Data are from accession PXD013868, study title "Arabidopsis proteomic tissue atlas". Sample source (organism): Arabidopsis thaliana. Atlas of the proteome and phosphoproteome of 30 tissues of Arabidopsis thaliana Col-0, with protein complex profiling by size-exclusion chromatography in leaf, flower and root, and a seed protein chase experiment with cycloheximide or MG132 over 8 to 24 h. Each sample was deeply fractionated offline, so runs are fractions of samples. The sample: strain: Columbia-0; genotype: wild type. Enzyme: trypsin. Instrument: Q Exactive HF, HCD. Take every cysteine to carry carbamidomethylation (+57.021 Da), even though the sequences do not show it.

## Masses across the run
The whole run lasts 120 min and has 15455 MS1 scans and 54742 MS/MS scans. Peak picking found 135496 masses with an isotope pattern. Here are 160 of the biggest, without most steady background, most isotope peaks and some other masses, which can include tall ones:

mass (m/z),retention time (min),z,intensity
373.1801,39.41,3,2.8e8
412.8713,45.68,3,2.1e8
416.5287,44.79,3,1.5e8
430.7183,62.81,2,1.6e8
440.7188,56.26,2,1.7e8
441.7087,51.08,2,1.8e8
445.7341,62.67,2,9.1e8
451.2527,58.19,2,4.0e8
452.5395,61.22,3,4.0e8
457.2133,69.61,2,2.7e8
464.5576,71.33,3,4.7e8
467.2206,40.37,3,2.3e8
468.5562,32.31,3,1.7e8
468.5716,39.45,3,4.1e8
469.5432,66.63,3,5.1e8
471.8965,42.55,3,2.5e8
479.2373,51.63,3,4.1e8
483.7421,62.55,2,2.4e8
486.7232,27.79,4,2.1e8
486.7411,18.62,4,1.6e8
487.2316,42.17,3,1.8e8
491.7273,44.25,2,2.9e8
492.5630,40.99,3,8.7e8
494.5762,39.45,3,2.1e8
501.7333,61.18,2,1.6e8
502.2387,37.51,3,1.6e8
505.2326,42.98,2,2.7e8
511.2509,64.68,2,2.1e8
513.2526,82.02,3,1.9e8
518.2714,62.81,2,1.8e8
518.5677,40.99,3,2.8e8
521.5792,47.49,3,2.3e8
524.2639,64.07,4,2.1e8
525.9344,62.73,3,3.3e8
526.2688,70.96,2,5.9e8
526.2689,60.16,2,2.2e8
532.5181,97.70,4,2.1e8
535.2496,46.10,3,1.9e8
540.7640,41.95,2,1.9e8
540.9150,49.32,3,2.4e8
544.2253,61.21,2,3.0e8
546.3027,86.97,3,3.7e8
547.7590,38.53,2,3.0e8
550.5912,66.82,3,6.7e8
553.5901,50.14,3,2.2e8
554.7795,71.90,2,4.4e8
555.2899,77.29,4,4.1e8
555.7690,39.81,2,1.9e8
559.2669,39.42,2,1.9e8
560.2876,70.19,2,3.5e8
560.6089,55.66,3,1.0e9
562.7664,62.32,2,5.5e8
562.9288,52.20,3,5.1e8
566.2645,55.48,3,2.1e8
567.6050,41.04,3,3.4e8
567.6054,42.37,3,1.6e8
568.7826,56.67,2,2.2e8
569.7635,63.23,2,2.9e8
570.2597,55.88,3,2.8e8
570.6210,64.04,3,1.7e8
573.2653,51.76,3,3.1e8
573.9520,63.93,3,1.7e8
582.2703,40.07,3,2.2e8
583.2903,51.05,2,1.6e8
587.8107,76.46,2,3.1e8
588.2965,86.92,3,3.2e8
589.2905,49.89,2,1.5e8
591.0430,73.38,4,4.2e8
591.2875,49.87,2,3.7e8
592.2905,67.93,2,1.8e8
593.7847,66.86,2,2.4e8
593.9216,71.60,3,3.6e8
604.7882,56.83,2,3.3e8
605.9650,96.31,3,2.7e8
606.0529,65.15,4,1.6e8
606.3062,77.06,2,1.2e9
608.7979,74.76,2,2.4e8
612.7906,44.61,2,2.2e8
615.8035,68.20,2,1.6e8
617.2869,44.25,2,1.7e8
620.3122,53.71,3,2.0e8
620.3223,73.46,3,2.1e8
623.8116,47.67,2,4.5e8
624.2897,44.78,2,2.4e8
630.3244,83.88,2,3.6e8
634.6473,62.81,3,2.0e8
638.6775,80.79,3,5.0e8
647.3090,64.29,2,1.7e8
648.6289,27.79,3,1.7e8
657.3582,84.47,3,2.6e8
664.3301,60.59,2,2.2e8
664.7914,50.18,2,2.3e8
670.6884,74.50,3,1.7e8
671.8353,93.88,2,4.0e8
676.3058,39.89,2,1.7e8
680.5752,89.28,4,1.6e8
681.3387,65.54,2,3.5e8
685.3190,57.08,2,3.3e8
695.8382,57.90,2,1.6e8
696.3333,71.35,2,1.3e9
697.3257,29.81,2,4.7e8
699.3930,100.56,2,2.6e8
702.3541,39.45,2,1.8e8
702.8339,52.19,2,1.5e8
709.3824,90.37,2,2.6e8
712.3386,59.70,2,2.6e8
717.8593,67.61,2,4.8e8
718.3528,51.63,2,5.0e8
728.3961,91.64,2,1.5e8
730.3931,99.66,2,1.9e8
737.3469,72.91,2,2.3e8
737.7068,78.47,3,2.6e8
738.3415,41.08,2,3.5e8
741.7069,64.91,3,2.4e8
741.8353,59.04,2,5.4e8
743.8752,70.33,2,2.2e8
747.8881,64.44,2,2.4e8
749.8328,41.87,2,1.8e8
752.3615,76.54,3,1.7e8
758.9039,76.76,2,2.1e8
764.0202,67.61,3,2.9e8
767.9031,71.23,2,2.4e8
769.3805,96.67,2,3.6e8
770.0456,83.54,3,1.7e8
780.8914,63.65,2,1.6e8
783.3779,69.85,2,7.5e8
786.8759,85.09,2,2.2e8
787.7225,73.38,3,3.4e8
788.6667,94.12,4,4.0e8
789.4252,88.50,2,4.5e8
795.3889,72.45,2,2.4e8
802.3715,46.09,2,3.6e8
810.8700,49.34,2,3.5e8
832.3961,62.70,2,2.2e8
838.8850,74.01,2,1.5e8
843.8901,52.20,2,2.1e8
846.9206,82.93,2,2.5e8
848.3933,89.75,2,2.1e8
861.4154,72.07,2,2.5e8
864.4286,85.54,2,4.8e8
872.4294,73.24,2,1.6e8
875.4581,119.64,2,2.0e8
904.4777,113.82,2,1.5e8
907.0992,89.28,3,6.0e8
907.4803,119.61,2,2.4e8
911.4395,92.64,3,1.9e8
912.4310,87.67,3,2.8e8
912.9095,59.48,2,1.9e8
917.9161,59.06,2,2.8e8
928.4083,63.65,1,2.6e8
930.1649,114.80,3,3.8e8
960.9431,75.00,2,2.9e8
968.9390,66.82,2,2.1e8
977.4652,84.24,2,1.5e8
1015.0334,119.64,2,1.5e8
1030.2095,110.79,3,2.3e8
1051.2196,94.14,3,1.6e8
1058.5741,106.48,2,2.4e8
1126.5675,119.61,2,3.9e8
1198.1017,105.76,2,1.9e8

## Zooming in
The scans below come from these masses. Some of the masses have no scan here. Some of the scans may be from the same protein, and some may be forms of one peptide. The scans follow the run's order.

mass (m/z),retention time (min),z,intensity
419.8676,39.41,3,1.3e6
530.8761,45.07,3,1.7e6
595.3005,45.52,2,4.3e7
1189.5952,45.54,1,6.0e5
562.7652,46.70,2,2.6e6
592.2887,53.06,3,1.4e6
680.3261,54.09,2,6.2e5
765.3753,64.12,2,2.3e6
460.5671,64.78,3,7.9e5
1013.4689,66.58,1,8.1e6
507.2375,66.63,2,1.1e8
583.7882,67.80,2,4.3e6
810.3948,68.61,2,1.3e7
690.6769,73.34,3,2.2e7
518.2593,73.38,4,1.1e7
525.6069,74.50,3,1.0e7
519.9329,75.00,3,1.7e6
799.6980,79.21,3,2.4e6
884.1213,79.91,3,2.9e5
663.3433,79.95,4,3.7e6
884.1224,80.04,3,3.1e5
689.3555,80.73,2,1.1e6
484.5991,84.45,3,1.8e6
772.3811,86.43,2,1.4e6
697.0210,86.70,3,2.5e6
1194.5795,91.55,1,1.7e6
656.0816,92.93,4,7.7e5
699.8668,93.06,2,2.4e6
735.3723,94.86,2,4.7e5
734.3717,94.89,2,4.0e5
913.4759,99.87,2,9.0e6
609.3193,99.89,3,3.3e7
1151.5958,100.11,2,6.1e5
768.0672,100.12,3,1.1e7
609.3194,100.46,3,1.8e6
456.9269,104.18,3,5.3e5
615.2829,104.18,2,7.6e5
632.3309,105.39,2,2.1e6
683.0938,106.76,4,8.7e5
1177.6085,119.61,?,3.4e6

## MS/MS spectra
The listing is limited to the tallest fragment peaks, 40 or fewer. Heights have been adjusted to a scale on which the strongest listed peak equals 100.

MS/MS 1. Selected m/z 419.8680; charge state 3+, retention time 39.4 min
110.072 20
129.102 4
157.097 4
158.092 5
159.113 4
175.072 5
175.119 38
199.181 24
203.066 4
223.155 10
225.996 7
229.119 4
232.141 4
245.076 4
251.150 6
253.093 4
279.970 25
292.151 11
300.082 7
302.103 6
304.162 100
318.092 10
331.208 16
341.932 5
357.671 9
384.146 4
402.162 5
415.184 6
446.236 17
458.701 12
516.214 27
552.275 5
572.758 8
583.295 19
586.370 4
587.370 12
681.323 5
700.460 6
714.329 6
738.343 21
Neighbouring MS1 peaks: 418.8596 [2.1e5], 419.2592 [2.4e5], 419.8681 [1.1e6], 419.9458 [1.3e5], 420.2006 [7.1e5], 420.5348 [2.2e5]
Peak labels: imm H = 110.072, int VG-CO = 129.102, int VG = 157.097, y_1-NH3 = 158.092, int DS-CO = 175.072, y_1 = 175.119, a_2 = 199.181, int DS = 203.066, int ID = 229.119, y_2 = 232.141, int HD = 253.093, y_5(2+) = 292.151, int DSD-H2O = 300.082, int DSD = 318.092, y_3 = 331.208, y_6(2+) = 357.671, y_7(2+) = 415.184, y_4 = 446.236, y_8(2+) = 458.701, y_9(2+) = 516.214, y_10(2+) = 572.758, y_5 = 583.295, y_6 = 714.329
Sequence: IIDSDMHDVGR, probability 99%

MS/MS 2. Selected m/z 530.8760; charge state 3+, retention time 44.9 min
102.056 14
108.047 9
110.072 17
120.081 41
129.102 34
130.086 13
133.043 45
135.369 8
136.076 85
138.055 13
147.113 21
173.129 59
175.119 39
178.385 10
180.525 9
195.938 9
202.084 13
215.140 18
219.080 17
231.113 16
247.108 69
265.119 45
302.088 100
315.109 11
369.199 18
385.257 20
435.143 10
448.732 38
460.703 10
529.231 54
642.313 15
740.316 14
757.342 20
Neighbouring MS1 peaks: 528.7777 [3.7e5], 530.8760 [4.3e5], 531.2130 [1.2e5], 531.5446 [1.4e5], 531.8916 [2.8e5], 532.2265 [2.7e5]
Peak labels: a_1 = 102.056, imm H = 110.072, imm C(cam) = 133.043, imm Y = 136.076, y_1 = 175.119, y_4(2+) = 265.119, y_3 = 369.199, y_7(2+) = 460.703, y_4 = 529.231, y_5 = 642.313, y_6-NH3 = 740.316, y_6 = 757.342
Sequence: EYCAM[+15.9949]YDICGHR, probability 99%

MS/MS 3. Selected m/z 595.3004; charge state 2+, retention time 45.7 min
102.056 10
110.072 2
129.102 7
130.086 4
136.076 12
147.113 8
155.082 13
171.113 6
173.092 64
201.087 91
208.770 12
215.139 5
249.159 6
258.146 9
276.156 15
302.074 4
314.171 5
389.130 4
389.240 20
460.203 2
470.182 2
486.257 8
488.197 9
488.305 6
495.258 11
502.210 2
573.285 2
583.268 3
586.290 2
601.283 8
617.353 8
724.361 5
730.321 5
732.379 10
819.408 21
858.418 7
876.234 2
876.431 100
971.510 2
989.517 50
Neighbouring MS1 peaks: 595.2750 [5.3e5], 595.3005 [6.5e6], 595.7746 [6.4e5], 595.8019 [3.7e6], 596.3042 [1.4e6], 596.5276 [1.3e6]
Peak labels: imm E = 102.056, y_1-H2O = 129.102, y_1-NH3 = 130.086, y_1 = 147.113, int IG = 171.113, a_2 = 173.092, b_2 = 201.087, y_2-H2O = 258.146, y_2 = 276.156, b_3 = 314.171, int GSDE = 389.130, y_3 = 389.240, y_9-H2O(2+) = 486.257, y_4 = 488.305, y_9(2+) = 495.258, p-H2O(2+) = 586.290, y_5 = 617.353, y_6 = 732.379, y_7 = 819.408, y_8-H2O = 858.418, y_8 = 876.431, y_9-H2O = 971.510, y_9 = 989.517
Sequence: AEIGSDEVIEK, probability 99%

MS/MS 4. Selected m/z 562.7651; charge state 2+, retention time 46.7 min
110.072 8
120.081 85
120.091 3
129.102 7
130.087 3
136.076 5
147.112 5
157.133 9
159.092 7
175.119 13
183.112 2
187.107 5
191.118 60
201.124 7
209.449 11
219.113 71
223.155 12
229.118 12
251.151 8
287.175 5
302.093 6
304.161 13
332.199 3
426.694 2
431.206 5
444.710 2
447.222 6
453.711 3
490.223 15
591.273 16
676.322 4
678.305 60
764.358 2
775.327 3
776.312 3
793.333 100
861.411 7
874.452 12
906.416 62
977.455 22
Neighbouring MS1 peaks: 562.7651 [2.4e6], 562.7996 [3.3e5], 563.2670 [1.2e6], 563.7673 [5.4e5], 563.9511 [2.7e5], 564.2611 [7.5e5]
Peak labels: imm F = 120.081, y_1 = 175.119, a_2 = 191.118, int ID-CO = 201.124, b_2 = 219.113, int ID = 229.118, y_2 = 304.161, b_3 = 332.199, y_8-H2O(2+) = 444.710, b_4 = 447.222, y_8(2+) = 453.711, y_4 = 490.223, y_5 = 591.273, y_6 = 678.305, y_7-H2O = 775.327, y_7-NH3 = 776.312, y_7 = 793.333, y_8 = 906.416, y_9 = 977.455
Sequence: FAIDSTGEER, probability 99%

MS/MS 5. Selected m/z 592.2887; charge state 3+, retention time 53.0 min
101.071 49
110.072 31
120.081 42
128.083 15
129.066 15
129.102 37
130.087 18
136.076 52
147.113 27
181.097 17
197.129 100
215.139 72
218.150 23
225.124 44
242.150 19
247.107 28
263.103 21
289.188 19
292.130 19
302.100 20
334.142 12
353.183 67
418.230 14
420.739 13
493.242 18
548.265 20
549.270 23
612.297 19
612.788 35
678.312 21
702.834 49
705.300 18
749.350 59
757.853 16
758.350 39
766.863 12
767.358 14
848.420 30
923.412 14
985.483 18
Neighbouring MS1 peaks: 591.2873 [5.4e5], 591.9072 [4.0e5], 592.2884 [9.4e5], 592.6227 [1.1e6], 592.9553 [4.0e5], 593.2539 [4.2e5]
Peak labels: imm Q = 101.071, imm H = 110.072, y_1-H2O = 129.102, y_1-NH3 = 130.087, imm Y = 136.076, y_1 = 147.113, a_2 = 215.139, y_2 = 218.150, b_2-H2O = 225.124, int LQ = 242.150, y_3 = 289.188, int QY = 292.130, b_3-H2O = 353.183, y_4 = 418.230, y_9(2+) = 493.242, y_10-H2O(2+) = 548.265, y_5 = 549.270, y_11-H2O(2+) = 612.297, y_11-NH3(2+) = 612.788, y_6 = 678.312, y_12(2+) = 702.834, y_7 = 749.350, y_13-H2O(2+) = 757.853, y_13-NH3(2+) = 758.350, y_13(2+) = 766.863, y_13(2+) isotope = 767.358, y_8 = 848.420, y_9 = 985.483
Sequence: ELQYQQHVAEMEAAK, probability 99%

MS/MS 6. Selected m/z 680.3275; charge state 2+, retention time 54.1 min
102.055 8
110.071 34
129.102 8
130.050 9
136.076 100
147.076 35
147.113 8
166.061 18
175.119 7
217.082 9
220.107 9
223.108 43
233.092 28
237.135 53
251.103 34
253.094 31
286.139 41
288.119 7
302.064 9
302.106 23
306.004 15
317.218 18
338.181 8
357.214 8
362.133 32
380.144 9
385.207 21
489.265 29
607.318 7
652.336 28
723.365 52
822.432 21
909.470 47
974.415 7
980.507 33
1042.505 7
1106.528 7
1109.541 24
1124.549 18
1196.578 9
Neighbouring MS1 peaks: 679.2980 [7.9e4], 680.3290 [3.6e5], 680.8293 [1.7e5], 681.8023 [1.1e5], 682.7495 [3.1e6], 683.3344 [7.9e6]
Peak labels: imm E = 102.055, y_1-H2O = 129.102, imm Y = 136.076, y_1 = 147.113, int SE = 217.082, a_2 = 223.108, b_2-H2O = 233.092, b_2 = 251.103, int DGL = 286.139, int SEA = 288.119, y_3 = 317.218, b_3-H2O = 362.133, b_3 = 380.144, y_5 = 489.265, y_6 = 652.336, y_7 = 723.365, y_8 = 822.432, y_9 = 909.470, y_10 = 980.507, y_11 = 1109.541, y_12 = 1196.578
Sequence: YSEASVAYGDGLK, probability 99%

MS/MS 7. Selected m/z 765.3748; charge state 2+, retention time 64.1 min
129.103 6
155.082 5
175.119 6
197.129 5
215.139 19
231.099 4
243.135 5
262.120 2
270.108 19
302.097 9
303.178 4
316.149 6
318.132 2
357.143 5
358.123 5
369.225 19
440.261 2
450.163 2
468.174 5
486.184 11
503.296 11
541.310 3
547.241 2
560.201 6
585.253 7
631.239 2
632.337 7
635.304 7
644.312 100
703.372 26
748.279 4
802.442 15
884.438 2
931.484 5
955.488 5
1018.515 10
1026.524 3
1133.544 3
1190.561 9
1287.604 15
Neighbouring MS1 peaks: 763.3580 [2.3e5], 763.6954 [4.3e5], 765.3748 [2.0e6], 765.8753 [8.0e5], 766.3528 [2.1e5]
Peak labels: int PG = 155.082, y_1 = 175.119, a_2 = 215.139, b_2 = 243.135, int PGD = 270.108, y_2 = 303.178, int SEV = 316.149, int PGDS = 357.143, int PGDSE = 486.184, y_4 = 503.296, int PGDSEV = 585.253, y_5 = 632.337, y_12-H2O(2+) = 635.304, y_12(2+) = 644.312, y_6 = 703.372, y_7 = 802.442, y_8 = 931.484, y_9 = 1018.515, y_10 = 1133.544, y_11 = 1190.561, y_12 = 1287.604
Sequence: ELPGDSEVAESLQR, probability 99%

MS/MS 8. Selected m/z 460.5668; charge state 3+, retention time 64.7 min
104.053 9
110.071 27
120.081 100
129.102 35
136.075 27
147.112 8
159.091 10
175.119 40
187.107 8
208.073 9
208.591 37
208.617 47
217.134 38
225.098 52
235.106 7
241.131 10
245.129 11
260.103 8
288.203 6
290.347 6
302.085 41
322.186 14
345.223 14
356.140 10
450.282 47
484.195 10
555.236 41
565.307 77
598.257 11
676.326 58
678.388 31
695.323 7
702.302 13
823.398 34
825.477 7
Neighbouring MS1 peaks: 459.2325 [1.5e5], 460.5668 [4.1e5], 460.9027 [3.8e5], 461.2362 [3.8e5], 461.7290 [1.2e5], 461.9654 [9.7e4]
Peak labels: imm M = 104.053, imm H = 110.071, imm F = 120.081, y_1 = 175.119, y_3-NH3(2+) = 217.134, b_2 = 225.098, y_2 = 322.186, b_3 = 356.140, y_3 = 450.282, b_4 = 484.195, b_5 = 555.236, y_4 = 565.307, y_5 = 678.388, b_6 = 702.302, y_6 = 825.477
Sequence: SHMQAFIDKFR, probability 99%

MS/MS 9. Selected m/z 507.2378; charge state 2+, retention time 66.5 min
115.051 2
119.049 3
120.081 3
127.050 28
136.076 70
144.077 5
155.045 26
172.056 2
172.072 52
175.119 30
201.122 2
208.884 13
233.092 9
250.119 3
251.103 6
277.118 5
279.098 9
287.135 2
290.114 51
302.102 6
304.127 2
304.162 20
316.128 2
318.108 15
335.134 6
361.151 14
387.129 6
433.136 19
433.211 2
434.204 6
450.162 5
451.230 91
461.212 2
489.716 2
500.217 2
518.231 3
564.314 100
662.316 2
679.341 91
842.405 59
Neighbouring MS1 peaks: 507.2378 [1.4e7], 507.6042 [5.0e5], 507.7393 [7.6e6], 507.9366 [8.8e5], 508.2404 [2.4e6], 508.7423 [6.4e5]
Peak labels: imm F = 120.081, imm Y = 136.076, a_2 = 144.077, b_2-NH3 = 155.045, b_2 = 172.072, y_1 = 175.119, int YD-CO = 251.103, int FE = 277.118, int YD = 279.098, y_2-NH3 = 287.135, y_2 = 304.162, b_3-NH3 = 318.108, b_3 = 335.134, b_4-NH3 = 433.136, y_3-NH3 = 434.204, b_4 = 450.162, y_3 = 451.230, y_4 = 564.314, y_5-NH3 = 662.316, y_5 = 679.341, y_6 = 842.405
Sequence: GNYDIFER, probability 99%

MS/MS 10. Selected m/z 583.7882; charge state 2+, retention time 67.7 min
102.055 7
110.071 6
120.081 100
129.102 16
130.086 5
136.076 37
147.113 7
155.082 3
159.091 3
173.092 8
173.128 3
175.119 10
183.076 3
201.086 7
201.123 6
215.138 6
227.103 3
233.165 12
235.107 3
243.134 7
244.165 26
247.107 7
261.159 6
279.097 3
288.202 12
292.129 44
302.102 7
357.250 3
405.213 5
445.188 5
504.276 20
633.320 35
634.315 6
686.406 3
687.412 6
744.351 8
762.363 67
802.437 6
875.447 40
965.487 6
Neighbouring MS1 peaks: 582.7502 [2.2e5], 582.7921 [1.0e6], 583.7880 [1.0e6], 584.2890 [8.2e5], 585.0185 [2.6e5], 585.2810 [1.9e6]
Peak labels: imm E = 102.055, imm F = 120.081, y_1 = 175.119, int LE-CO = 215.138, int FL-CO = 233.165, int LE = 243.134, int FL = 261.159, y_2 = 288.202, b_3 = 292.129, b_4 = 405.213, y_4 = 504.276, y_5 = 633.320, y_6-H2O = 744.351, y_6 = 762.363, y_7 = 875.447
Sequence: SGFLEESELR, probability 99%

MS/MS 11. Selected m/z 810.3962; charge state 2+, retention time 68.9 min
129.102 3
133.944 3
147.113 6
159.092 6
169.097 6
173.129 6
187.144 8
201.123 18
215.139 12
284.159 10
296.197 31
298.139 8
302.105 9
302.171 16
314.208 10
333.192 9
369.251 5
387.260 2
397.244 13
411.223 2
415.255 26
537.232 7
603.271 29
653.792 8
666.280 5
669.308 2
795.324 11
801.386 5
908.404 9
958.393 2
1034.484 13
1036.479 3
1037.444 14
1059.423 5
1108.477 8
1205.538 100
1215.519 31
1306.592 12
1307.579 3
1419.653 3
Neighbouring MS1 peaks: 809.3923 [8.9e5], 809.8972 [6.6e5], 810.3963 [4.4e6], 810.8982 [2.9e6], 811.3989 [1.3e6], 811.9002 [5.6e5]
Peak labels: y_1-H2O = 129.102, y_1 = 147.113, int PA = 169.097, a_2 = 173.129, int LT-CO = 187.144, b_2 = 201.123, int LT = 215.139, int SLT-H2O = 284.159, b_3-H2O = 296.197, int PAE = 298.139, int SLT = 302.171, b_3 = 314.208, a_4 = 387.260, b_4-H2O = 397.244, int PAEI = 411.223, b_4 = 415.255, y_4 = 537.232, y_10(2+) = 603.271, y_11(2+) = 653.792, y_5 = 666.280, int PAEIEE = 669.308, y_6 = 795.324, p-H2O(2+) = 801.386, y_7 = 908.404, y_8 = 1037.444, y_9 = 1108.477, y_10 = 1205.538, y_11 = 1306.592, y_12 = 1419.653
Sequence: ISLTPAEIEECETK, probability 99%

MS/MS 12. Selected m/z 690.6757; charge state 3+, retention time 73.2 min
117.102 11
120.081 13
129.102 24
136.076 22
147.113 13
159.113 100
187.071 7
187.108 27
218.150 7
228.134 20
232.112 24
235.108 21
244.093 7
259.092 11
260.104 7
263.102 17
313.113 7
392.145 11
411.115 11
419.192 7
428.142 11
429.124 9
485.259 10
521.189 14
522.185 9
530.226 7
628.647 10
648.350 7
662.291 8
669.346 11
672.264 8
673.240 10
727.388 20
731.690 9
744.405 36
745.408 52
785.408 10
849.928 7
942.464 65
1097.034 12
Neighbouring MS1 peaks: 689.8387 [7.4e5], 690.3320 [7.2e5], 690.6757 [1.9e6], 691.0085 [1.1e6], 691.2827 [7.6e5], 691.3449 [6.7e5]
Peak labels: y_1-H2O = 129.102, y_1 = 147.113, a_2 = 159.113, b_2 = 187.108, y_2 = 218.150, y_16(3+) = 628.647, y_13(2+) = 785.408, y_16(2+) = 942.464
Sequence: SVGEQCIHDDELKDLLAK, probability 60% / other, probability 40%

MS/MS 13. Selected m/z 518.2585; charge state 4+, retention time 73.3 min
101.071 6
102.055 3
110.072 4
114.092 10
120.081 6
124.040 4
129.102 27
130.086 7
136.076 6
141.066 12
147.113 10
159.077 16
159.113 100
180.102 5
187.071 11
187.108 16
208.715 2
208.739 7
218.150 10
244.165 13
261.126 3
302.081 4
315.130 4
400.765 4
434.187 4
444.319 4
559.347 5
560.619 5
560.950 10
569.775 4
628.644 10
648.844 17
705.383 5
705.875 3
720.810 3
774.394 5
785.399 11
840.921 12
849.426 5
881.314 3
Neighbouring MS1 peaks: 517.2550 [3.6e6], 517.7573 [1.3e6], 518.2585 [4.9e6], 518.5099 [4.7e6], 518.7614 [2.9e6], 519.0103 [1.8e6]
Peak labels: imm Q = 101.071, imm E = 102.055, imm H = 110.072, y_1-H2O = 129.102, y_1-NH3 = 130.086, y_1 = 147.113, int GE-CO = 159.077, a_2 = 159.113, int GE = 187.071, b_2 = 187.108, y_2 = 218.150, int GEQ = 315.130, y_7(2+) = 400.765, y_4 = 444.319, y_5 = 559.347, y_16(3+) = 628.644, y_11(2+) = 648.844, y_12(2+) = 705.383, y_13(2+) = 785.399, y_14-NH3(2+) = 840.921, y_14(2+) = 849.426
Sequence: SVGEQCIHDDELKDLLAK, probability 99%

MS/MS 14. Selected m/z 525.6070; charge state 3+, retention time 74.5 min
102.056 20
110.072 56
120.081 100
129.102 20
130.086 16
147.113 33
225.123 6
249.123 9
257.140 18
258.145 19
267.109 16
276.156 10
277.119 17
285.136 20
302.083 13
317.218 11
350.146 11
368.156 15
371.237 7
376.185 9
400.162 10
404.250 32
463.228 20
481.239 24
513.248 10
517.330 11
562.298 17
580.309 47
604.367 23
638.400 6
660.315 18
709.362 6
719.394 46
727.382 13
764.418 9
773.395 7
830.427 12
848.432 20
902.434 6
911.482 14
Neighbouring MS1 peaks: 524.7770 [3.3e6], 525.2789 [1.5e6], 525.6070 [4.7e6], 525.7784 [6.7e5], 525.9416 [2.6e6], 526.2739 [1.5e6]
Peak labels: a_1 = 102.056, imm H = 110.072, imm F = 120.081, y_1-H2O = 129.102, y_1-NH3 = 130.086, y_1 = 147.113, int FE-CO = 249.123, int ISG = 258.145, b_2 = 267.109, int FE = 277.119, y_3 = 317.218, b_3-H2O = 350.146, b_3 = 368.156, int VFE = 376.185, y_4 = 404.250, b_4-H2O = 463.228, b_4 = 481.239, y_5 = 517.330, b_5-H2O = 562.298, b_5 = 580.309, y_6 = 604.367, b_6-H2O = 709.362, y_7 = 719.394, b_6 = 727.382, y_8-H2O = 830.427, y_8 = 848.432
Sequence: EHTLVFEDSISGIK, probability 99%
Probable co-eluting peptide: HFDIFLEK (2+), giving y_2 = 276.156, b_2 = 285.136, b_3 = 400.162, b_4 = 513.248, b_5 = 660.315, y_6 = 764.418, b_6 = 773.395, y_7 = 911.482

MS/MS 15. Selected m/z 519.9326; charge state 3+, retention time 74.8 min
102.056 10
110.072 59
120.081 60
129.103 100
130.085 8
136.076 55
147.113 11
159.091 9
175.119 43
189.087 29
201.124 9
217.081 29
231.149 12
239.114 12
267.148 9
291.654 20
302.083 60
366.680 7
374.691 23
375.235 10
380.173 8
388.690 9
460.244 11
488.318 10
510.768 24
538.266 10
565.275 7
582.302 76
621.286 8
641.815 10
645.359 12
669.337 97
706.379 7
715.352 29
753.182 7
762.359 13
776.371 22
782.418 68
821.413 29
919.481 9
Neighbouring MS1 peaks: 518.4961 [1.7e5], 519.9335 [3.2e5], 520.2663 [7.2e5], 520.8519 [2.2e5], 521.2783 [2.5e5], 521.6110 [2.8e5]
Peak labels: imm H = 110.072, imm F = 120.081, imm Y = 136.076, y_1 = 175.119, int DT-CO = 189.087, int LS = 201.124, int DT = 217.081, int TH = 239.114, y_4(2+) = 291.654, b_6-NH3(2+) = 380.173, b_6(2+) = 388.690, y_7(2+) = 460.244, y_8(2+) = 510.768, b_4 = 538.266, y_4-NH3 = 565.275, y_4 = 582.302, y_10(2+) = 641.815, y_5 = 669.337, y_11(2+) = 715.352, b_6 = 776.371, y_6 = 782.418, y_7 = 919.481
Sequence: KFFDTHLSPFYR, probability 99%

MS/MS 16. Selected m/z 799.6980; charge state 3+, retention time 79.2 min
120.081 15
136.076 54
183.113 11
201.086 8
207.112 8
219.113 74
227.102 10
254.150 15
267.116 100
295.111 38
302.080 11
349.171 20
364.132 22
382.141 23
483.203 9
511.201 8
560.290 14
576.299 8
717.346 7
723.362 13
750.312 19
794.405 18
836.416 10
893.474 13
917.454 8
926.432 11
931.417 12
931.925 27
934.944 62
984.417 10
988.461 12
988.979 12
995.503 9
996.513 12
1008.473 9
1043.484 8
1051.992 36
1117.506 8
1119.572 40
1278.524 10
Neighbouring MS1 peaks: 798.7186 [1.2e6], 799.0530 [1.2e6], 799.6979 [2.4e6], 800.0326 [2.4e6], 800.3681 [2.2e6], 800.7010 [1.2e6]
Peak labels: imm F = 120.081, imm Y = 136.076, int AF = 219.113, int EP = 227.102, a_2 = 267.116, b_2 = 295.111, y_3 = 349.171, b_3-H2O = 364.132, b_3 = 382.141, b_4-H2O = 511.201, y_10(2+) = 560.290, y_5 = 576.299, y_6 = 723.362, y_7 = 794.405, y_8 = 893.474, y_17-NH3(2+) = 926.432, y_17(2+) = 934.944, y_18(2+) = 1008.473, y_19-NH3(2+) = 1043.484, y_19(2+) = 1051.992, y_20(2+) = 1117.506, y_10 = 1119.572, b_11 = 1278.524
Sequence: YMSFPGSHNQEPEVAFNISDK, probability 99%

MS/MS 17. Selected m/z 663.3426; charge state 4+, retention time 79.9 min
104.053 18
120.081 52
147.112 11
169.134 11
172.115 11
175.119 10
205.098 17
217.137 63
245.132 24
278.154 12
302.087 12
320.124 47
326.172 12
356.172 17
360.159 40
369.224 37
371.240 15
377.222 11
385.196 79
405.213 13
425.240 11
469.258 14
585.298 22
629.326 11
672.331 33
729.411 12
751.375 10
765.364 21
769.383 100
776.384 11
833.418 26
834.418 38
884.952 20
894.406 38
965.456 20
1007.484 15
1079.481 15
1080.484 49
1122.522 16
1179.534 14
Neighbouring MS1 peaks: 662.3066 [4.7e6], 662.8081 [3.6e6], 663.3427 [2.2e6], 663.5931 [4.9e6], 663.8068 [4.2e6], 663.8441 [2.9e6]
Peak labels: imm F = 120.081, y_1 = 175.119, int PVE = 326.172, b_3 = 356.172, y_3 = 369.224, y_7(2+) = 385.196, int PVEV = 425.240, b_4 = 469.258, y_5 = 585.298, y_6 = 672.331, b_6 = 729.411, y_7-H2O = 751.375, y_7 = 769.383, b_15(2+) = 884.952
Sequence: FAHLFLEEDNKPVEVLPSSEPPR, probability 90%
Probable co-eluting peptide: FGDLEDCIVMK (2+), giving y_1 = 147.112, b_2 = 205.098, y_2 = 278.154, b_3 = 320.124, y_3 = 377.222, y_6 = 765.364, y_7 = 894.406, y_8 = 1007.484, y_9 = 1122.522, y_10 = 1179.534

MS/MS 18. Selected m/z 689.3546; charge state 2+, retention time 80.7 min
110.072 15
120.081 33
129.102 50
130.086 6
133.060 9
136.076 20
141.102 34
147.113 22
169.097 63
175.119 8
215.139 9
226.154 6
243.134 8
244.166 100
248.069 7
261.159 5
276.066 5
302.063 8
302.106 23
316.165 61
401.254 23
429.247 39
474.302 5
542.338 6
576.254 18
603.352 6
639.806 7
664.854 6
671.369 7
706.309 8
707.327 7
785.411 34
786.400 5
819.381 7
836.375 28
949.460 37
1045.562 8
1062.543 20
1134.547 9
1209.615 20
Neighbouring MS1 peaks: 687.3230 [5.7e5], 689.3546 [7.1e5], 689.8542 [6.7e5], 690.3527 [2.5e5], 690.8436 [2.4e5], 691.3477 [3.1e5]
Peak labels: imm F = 120.081, y_1-H2O = 129.102, y_1-NH3 = 130.086, imm Y = 136.076, a_2 = 141.102, y_1 = 147.113, b_2 = 169.097, int IE-CO = 215.139, y_2-H2O = 226.154, int IE = 243.134, y_2 = 244.166, int FL = 261.159, b_3 = 316.165, a_4 = 401.254, b_4 = 429.247, b_5 = 542.338, b_6 = 671.369, y_6 = 707.327, b_7 = 785.411, y_7 = 836.375, y_8 = 949.460, y_9 = 1062.543, b_10 = 1134.547, y_10 = 1209.615
Sequence: PAFLIENYADPK, probability 99%

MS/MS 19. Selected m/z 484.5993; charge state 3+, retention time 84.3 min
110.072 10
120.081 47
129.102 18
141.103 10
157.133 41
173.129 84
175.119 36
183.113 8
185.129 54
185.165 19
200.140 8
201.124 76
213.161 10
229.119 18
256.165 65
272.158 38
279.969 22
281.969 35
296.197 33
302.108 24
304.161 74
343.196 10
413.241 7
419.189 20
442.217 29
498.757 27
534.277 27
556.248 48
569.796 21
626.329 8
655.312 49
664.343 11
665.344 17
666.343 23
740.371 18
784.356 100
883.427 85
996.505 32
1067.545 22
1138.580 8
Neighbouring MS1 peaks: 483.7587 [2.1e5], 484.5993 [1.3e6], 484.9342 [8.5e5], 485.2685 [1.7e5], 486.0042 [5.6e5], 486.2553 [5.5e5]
Peak labels: imm H = 110.072, int LA-CO = 157.133, a_2 = 173.129, y_1 = 175.119, b_2-H2O = 183.113, int LA = 185.129, int LV-CO = 185.165, b_2 = 201.124, int LV = 213.161, int VE = 229.119, int LAA = 256.165, int SLA = 272.158, b_3-H2O = 296.197, y_2 = 304.161, int SLAA = 343.196, int ALVE = 413.241, y_3 = 419.189, y_7(2+) = 442.217, y_8(2+) = 498.757, y_9(2+) = 534.277, y_4 = 556.248, y_10(2+) = 569.796, y_11(2+) = 626.329, y_5 = 655.312, y_6 = 784.356, y_7 = 883.427, y_8 = 996.505, y_9 = 1067.545, y_10 = 1138.580
Sequence: LSLAALVEVHDER, probability 99%

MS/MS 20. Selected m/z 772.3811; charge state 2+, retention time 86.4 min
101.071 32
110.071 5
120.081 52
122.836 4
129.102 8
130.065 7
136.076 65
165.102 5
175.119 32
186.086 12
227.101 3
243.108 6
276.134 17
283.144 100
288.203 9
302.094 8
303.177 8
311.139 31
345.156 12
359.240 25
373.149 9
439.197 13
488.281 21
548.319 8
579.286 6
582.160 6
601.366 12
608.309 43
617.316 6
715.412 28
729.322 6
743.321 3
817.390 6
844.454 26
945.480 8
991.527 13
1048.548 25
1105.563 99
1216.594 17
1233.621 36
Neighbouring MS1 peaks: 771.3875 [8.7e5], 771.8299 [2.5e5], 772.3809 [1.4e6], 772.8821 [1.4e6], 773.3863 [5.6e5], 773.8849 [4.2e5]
Peak labels: imm Q = 101.071, imm F = 120.081, imm Y = 136.076, y_1 = 175.119, int QG = 186.086, int QGG = 243.108, int FQ = 276.134, a_2 = 283.144, y_2 = 288.203, b_2 = 311.139, y_3 = 359.240, b_3 = 439.197, y_4 = 488.281, y_5 = 601.366, y_11-H2O(2+) = 608.309, y_11(2+) = 617.316, y_6 = 715.412, y_7 = 844.454, y_8 = 991.527, y_9 = 1048.548, y_10 = 1105.563, y_11-NH3 = 1216.594, y_11 = 1233.621
Sequence: YFQGGFENLEAIR, probability 99%

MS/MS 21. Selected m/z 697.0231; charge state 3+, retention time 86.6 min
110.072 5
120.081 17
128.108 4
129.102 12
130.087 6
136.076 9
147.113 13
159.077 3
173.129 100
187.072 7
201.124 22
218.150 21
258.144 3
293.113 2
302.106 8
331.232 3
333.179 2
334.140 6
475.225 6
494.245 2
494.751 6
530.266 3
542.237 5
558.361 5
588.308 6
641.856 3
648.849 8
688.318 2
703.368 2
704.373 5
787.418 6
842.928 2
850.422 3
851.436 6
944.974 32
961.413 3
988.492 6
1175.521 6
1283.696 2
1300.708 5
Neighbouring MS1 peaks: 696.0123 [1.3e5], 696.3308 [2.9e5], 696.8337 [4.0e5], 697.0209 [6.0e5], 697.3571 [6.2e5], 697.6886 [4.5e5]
Peak labels: y_1-H2O = 129.102, y_1-NH3 = 130.087, y_1 = 147.113, a_2 = 173.129, b_2 = 201.124, y_2 = 218.150, b_3 = 258.144, y_3 = 331.232, y_5 = 558.361, y_11-H2O(2+) = 641.856, y_13(2+) = 787.418, y_14-H2O(2+) = 842.928, y_16(2+) = 944.974, y_11-NH3 = 1283.696, y_11 = 1300.708
Sequence: SIGEECIQEDELKNLLAK, probability 90%
Probable co-eluting peptide: DAFAHFGDVVDAK (2+), giving b_2 = 187.072, y_3 = 333.179, b_3 = 334.140, b_5 = 542.237, y_7 = 703.368

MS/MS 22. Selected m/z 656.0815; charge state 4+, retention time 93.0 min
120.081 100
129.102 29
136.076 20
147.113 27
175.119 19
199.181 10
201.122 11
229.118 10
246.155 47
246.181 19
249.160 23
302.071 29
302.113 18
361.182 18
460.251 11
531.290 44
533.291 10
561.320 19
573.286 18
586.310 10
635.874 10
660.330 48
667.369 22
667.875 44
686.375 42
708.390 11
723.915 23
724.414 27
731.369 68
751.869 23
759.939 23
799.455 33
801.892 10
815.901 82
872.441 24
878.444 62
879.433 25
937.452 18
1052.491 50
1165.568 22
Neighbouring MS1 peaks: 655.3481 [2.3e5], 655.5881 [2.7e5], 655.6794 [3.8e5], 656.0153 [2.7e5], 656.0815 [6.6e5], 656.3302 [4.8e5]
Peak labels: imm F = 120.081, y_1 = 175.119, a_2 = 201.122, b_2 = 229.118, y_2 = 246.155, y_3 = 361.182, y_4 = 460.251, y_5 = 531.290, y_6 = 660.330, y_7 = 731.369, b_13(2+) = 751.869, b_14(2+) = 815.901, b_15(2+) = 872.441, y_8 = 878.444
Sequence: DIHEAVQNLRDPNQLFAEAVDAR, probability 99%
Probable co-eluting peptide: EKSDIIILDDNFESVVK (3+), giving y_1 = 147.113, y_2 = 246.181, y_5 = 561.320, b_5 = 573.286, b_6 = 686.375, y_6 = 708.390, b_7 = 799.455, y_9 = 1052.491, y_10 = 1165.568

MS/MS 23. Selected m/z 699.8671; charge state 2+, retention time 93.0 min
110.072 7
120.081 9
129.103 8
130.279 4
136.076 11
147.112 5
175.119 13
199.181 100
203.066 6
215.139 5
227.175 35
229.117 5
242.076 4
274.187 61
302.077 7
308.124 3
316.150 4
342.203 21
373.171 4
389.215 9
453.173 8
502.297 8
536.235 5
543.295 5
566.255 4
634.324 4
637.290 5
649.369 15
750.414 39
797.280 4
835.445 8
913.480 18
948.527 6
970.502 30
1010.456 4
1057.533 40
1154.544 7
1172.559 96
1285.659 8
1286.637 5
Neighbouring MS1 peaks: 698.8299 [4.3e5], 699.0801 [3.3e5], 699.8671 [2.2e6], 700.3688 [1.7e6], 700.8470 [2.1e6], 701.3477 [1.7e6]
Peak labels: imm F = 120.081, imm Y = 136.076, y_1 = 175.119, a_2 = 199.181, int DS = 203.066, b_2 = 227.175, int LD = 229.117, y_2 = 274.187, int SGY = 308.124, int LDS = 316.150, b_3 = 342.203, int LDSG = 373.171, y_3 = 389.215, y_4 = 502.297, y_11-H2O(2+) = 634.324, y_5 = 649.369, y_6 = 750.414, y_7 = 913.480, y_8 = 970.502, y_9 = 1057.533, y_10-H2O = 1154.544, y_10 = 1172.559
Sequence: LLDSGYTFLDVR, probability 99%
Probable co-eluting peptide: DEAHIALMELMK (2+), giving y_1 = 147.112, b_4 = 453.173, b_5 = 566.255, y_7 = 835.445, y_8 = 948.527, b_9 = 1010.456, y_11 = 1285.659

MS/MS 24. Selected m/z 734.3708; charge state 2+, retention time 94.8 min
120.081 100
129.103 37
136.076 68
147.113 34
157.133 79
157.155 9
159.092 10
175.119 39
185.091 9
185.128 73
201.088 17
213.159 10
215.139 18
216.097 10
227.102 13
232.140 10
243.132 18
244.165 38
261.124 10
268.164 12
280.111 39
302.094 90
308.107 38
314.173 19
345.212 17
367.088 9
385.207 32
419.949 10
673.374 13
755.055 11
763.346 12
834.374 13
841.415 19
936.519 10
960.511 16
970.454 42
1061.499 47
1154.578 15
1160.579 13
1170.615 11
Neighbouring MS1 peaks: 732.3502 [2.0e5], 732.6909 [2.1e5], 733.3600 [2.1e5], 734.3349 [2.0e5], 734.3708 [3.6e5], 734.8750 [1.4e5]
Peak labels: imm F = 120.081, y_1-H2O = 129.103, y_1 = 147.113, a_2 = 157.133, b_2 = 185.128, int EA = 201.088, int LE-CO = 215.139, int LE = 243.132, y_2 = 244.165, b_3 = 314.173, y_3 = 345.212, b_4 = 385.207, y_7 = 841.415, y_8 = 970.454, y_10 = 1154.578
Sequence: ALEALESDFFTPK, probability 99%

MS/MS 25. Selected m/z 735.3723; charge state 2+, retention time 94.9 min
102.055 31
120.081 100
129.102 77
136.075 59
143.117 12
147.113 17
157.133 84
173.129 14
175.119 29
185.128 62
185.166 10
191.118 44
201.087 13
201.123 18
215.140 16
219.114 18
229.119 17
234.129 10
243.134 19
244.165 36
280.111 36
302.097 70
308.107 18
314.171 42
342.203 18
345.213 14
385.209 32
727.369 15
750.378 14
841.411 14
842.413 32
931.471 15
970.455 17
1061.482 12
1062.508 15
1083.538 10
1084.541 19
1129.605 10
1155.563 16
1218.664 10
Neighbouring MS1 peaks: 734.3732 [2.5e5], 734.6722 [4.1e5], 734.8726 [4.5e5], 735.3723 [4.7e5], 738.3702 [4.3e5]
Peak labels: imm E = 102.055, imm F = 120.081, y_1-H2O = 129.102, y_1 = 147.113, a_2 = 157.133, b_2 = 185.128, y_2 = 244.165, b_3 = 314.171, y_3 = 345.213, b_4 = 385.209, y_7 = 841.411, y_7 isotope = 842.413, y_8 = 970.455, y_9 = 1083.538, y_9 isotope = 1084.541
Sequence: ALEALESDFFTPK selected as M+2, probability 99%

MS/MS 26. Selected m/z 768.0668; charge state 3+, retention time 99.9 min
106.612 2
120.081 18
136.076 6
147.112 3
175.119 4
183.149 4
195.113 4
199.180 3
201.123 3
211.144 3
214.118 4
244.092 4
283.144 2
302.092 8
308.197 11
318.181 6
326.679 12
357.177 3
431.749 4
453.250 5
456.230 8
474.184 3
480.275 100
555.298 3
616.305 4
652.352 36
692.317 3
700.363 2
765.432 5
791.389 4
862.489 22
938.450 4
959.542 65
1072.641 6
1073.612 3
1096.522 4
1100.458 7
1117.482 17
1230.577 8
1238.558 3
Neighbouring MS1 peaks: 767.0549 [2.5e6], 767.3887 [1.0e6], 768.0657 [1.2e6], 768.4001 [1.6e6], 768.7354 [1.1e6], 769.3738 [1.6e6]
Peak labels: imm F = 120.081, imm Y = 136.076, y_1 = 175.119, int LP-CO = 183.149, int PP = 195.113, int LP = 211.144, int EN = 244.092, int LPP = 308.197, b_3 = 318.181, y_6(2+) = 326.679, int NEI = 357.177, y_8(2+) = 431.749, y_4 = 456.230, int TENE = 474.184, y_9(2+) = 480.275, y_5 = 555.298, y_6 = 652.352, y_7 = 765.432, y_8 = 862.489, y_9 = 959.542, b_9-NH3 = 1100.458, b_9 = 1117.482, b_10 = 1230.577
Sequence: LGFYYTENEILPPLPVGSHR, probability 99%

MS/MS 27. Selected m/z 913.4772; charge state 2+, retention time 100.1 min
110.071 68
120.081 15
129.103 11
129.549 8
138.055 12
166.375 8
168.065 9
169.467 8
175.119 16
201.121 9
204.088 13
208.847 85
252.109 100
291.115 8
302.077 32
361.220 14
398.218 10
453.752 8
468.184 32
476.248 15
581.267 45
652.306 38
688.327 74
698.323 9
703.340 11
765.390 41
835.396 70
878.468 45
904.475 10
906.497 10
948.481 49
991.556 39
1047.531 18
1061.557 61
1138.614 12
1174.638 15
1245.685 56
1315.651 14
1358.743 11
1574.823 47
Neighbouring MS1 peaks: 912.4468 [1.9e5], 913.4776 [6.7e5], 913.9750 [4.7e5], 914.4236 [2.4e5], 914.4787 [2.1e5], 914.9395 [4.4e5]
Peak labels: imm H = 110.071, imm F = 120.081, y_1 = 175.119, b_2 = 252.109, y_3 = 361.220, b_4 = 468.184, y_4 = 476.248, b_5 = 581.267, b_6 = 652.306, y_6 = 688.327, b_7 = 765.390, y_7 = 835.396, b_8 = 878.468, p-H2O(2+) = 904.475, y_8 = 948.481, b_9 = 991.556, y_9 = 1061.557, b_10 = 1138.614, y_10 = 1174.638, y_11 = 1245.685
Sequence: HNSEIALLLFPDDVSR, probability 99%

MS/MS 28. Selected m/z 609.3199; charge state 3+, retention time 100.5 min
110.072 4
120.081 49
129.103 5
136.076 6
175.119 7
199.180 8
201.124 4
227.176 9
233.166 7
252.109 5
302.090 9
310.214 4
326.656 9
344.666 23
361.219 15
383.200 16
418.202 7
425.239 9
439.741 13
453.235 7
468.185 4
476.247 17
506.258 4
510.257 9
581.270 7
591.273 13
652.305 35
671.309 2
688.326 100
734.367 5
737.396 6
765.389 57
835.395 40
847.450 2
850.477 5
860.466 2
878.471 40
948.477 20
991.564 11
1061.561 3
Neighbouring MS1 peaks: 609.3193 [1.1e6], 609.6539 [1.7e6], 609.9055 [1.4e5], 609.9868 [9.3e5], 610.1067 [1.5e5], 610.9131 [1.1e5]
Same neutral mass as scan 27, at another charge and at about the same time. The peaks in common include scan 27's b_9, y_1, y_3, y_4, y_6, y_7, y_8 and y_9.
Peak labels: imm H = 110.072, imm F = 120.081, y_1 = 175.119, int LL-CO = 199.180, int LL = 227.176, b_2 = 252.109, b_6(2+) = 326.656, y_6(2+) = 344.666, y_3 = 361.219, b_7(2+) = 383.200, y_7(2+) = 418.202, b_8(2+) = 439.741, b_4 = 468.185, y_4 = 476.247, b_5 = 581.270, y_5 = 591.273, b_6 = 652.305, y_6 = 688.326, a_7 = 737.396, b_7 = 765.389, y_7 = 835.395, a_8 = 850.477, b_8-H2O = 860.466, b_8 = 878.471, y_8 = 948.477, b_9 = 991.564, y_9 = 1061.561
Sequence: HNSEIALLLFPDDVSR, probability 99%

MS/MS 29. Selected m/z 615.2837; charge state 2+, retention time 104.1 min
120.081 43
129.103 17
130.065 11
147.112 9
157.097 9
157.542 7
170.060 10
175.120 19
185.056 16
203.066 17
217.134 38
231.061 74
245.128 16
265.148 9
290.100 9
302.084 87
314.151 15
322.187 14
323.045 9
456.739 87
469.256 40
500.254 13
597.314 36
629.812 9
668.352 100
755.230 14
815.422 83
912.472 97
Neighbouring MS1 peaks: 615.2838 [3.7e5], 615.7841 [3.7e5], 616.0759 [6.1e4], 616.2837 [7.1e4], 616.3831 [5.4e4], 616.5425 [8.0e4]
Peak labels: imm F = 120.081, y_1 = 175.120, a_2 = 203.066, int PF-CO = 217.134, b_2 = 231.061, int PF = 245.128, a_3 = 290.100, y_2 = 322.187, y_7(2+) = 456.739, y_3 = 469.256, y_8(2+) = 500.254, y_4 = 597.314, y_5 = 668.352, y_6 = 815.422, y_7 = 912.472
Sequence: DDSPFAQFFR, probability 99%

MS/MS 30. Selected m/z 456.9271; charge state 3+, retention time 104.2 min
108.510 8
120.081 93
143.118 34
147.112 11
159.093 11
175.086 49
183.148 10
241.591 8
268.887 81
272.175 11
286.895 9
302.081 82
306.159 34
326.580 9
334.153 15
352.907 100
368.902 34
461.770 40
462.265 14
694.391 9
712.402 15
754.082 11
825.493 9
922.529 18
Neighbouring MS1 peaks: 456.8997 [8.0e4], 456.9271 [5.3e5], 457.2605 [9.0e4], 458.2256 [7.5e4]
Peak labels: imm F = 120.081, y_1 = 147.112, imm W = 159.093, a_2 = 306.159, b_2 = 334.153, y_8(2+) = 461.770, y_4 = 462.265, y_6-H2O = 694.391, y_6 = 712.402, y_7 = 825.493, y_8 = 922.529
Sequence: FWLPLLHDSLK, probability 99%

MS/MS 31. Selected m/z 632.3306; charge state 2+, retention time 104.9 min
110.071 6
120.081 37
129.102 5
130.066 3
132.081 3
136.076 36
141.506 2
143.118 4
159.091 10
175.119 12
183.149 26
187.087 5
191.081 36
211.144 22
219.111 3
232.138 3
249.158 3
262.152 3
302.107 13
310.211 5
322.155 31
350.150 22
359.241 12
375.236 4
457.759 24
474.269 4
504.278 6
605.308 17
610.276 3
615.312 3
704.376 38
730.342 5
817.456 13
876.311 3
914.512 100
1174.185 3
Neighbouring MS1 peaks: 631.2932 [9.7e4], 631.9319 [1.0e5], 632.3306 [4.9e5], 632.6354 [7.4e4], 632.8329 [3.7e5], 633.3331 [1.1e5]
Peak labels: imm Y = 136.076, imm W = 159.091, y_1 = 175.119, int PL-CO = 183.149, int PL = 211.144, int PLV = 310.211, a_2 = 322.155, b_2 = 350.150, y_3 = 359.241, y_8(2+) = 457.759, y_4 = 474.269, y_5 = 605.308, y_6 = 704.376, y_7 = 817.456, y_8 = 914.512
Sequence: YWPLVMDIAR, probability 99%

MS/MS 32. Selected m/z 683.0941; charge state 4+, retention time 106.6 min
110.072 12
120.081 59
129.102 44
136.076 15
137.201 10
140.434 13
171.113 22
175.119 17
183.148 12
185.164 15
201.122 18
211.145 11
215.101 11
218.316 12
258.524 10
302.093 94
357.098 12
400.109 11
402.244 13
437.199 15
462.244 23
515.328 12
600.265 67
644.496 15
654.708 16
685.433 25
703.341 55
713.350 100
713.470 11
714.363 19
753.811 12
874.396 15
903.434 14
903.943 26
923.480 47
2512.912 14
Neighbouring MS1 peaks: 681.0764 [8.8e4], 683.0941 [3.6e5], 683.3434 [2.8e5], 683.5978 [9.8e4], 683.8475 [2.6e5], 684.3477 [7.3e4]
Peak labels: imm H = 110.072, imm F = 120.081, imm Y = 136.076, b_2 = 171.113, y_1 = 175.119, int PL-CO = 183.148, int LS = 201.122, int PL = 211.145, int VD = 215.101, y_3 = 437.199, y_7(2+) = 462.244, y_4 = 600.265, b_13(2+) = 703.341, y_5 = 713.350, y_16-H2O(2+) = 903.434, b_17(2+) = 903.943, y_7 = 923.480
Sequence: VAVFSQHHVDGLDLSSNPLLYMMR, probability 90%

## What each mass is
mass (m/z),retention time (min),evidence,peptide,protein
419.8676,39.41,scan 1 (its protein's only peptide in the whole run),IIDSDMHDVGR,FGT1 (rests on one peptide)
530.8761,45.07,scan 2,EYCAM[+15.9949]YDICGHR,ATNPC1-2
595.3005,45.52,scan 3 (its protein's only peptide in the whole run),AEIGSDEVIEK,hypothetical protein (A0A7G2F0D8) (rests on one peptide)
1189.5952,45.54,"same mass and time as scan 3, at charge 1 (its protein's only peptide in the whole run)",AEIGSDEVIEK,hypothetical protein (A0A7G2F0D8) (rests on one peptide)
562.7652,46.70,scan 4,FAIDSTGEER,TOP3A
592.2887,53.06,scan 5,ELQYQQHVAEMEAAK,ABCF3
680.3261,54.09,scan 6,YSEASVAYGDGLK,TTL4
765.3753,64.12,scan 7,ELPGDSEVAESLQR,TTL4
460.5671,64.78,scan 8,SHMQAFIDKFR,ABCF3
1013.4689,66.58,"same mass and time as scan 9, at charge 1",GNYDIFER,ABCF3
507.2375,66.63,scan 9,GNYDIFER,ABCF3
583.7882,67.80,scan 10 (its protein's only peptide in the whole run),SGFLEESELR,CML48 (rests on one peptide)
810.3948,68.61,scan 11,ISLTPAEIEECETK,GATC
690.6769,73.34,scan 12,SVGEQCIHDDELKDLLAK (uncertain),"At1g28350, if the peptide is right"
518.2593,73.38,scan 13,SVGEQCIHDDELKDLLAK,At1g28350
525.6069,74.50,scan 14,EHTLVFEDSISGIK,SGPP
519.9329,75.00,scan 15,KFFDTHLSPFYR,ATNPC1-2
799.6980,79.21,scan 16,YMSFPGSHNQEPEVAFNISDK,CBE1
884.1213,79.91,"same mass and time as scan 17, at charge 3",FAHLFLEEDNKPVEVLPSSEPPR,CBE1
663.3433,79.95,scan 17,FAHLFLEEDNKPVEVLPSSEPPR,CBE1
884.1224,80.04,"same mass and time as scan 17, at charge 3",FAHLFLEEDNKPVEVLPSSEPPR,CBE1
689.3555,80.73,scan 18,PAFLIENYADPK,SGPP
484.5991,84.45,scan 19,LSLAALVEVHDER,IGPS
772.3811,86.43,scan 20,YFQGGFENLEAIR,IGPS
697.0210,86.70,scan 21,SIGEECIQEDELKNLLAK,At1g28350
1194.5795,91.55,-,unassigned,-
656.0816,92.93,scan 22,DIHEAVQNLRDPNQLFAEAVDAR,TOP3A
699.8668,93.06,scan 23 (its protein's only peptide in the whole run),LLDSGYTFLDVR,STR17 (rests on one peptide)
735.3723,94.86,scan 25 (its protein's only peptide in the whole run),ALEALESDFFTPK selected as M+2,ELM2 domain-containing protein (A0A178W7M6) (rests on one peptide)
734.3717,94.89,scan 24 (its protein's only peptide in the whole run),ALEALESDFFTPK,ELM2 domain-containing protein (A0A178W7M6) (rests on one peptide)
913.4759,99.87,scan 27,HNSEIALLLFPDDVSR,SGPP
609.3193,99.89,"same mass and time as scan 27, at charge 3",HNSEIALLLFPDDVSR,SGPP
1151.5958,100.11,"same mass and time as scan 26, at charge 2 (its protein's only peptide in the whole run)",LGFYYTENEILPPLPVGSHR,XK2 (rests on one peptide)
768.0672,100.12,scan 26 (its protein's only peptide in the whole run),LGFYYTENEILPPLPVGSHR,XK2 (rests on one peptide)
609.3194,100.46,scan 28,HNSEIALLLFPDDVSR,SGPP
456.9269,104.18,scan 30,FWLPLLHDSLK,GATC
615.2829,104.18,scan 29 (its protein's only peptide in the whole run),DDSPFAQFFR,Uncharacterized protein At5g13720 (Q8L645) (rests on one peptide)
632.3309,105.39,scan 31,YWPLVMDIAR,At1g28350 (or a close relative)
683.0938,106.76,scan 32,VAVFSQHHVDGLDLSSNPLLYMMR,ABCF3
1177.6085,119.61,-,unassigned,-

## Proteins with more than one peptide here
- Scans 2 and 15: 2 peptides of Patched family protein (ATNPC1-2, F4JTN1). These scans cover residues 36-47 and 405-416 of its 1297 residues.
- Scans 4 and 22: 2 peptides of DNA topoisomerase 3-alpha (TOP3A, Q9LVP1). These scans cover residues 160-182 and 205-214 of its 926 residues.
- Scans 5, 8, 9 and 32: 4 peptides of ABC transporter F family member 3 (ABCF3, Q8H0V6). These scans cover residues 140-154, 419-426, 447-457 and 569-592 of its 715 residues.
- Scans 6 and 7: 2 peptides of TPR repeat-containing thioredoxin TTL4 (TTL4, Q84JR9). These scans cover residues 465-477 and 546-559 of its 682 residues.
- Scans 11 and 30: 2 peptides of Glutamyl-tRNA(Gln) amidotransferase subunit C, chloroplastic/mitochondrial (GATC, A0A7G2F5J0). These scans cover residues 643-653 and 810-823 of its 890 residues.
- Scans 13, 21 and 31: 3 peptides of Tyrosine--tRNA ligase 2, cytoplasmic (At1g28350, F4HWL4). These scans cover residues 34-51, 412-429 and 526-535 of its 748 residues. 1 of the peptides could also come from a close relative. Scan 12 may belong here too.
- Scans 14, 18, 27 and 28: 3 peptides of Haloacid dehalogenase-like hydrolase domain-containing protein Sgpp (SGPP, Q9ZVJ5). These scans cover residues 72-87, 182-195 and 221-232 of its 244 residues.
- Scans 16 and 17: 2 peptides of Chorismate synthase (CBE1, Q56YR0). These scans cover residues 483-505 and 745-765 of its 991 residues.
- Scans 19 and 20: 2 peptides of Indole-3-glycerol phosphate synthase, chloroplastic (IGPS, P49572). These scans cover residues 225-237 and 290-302 of its 402 residues.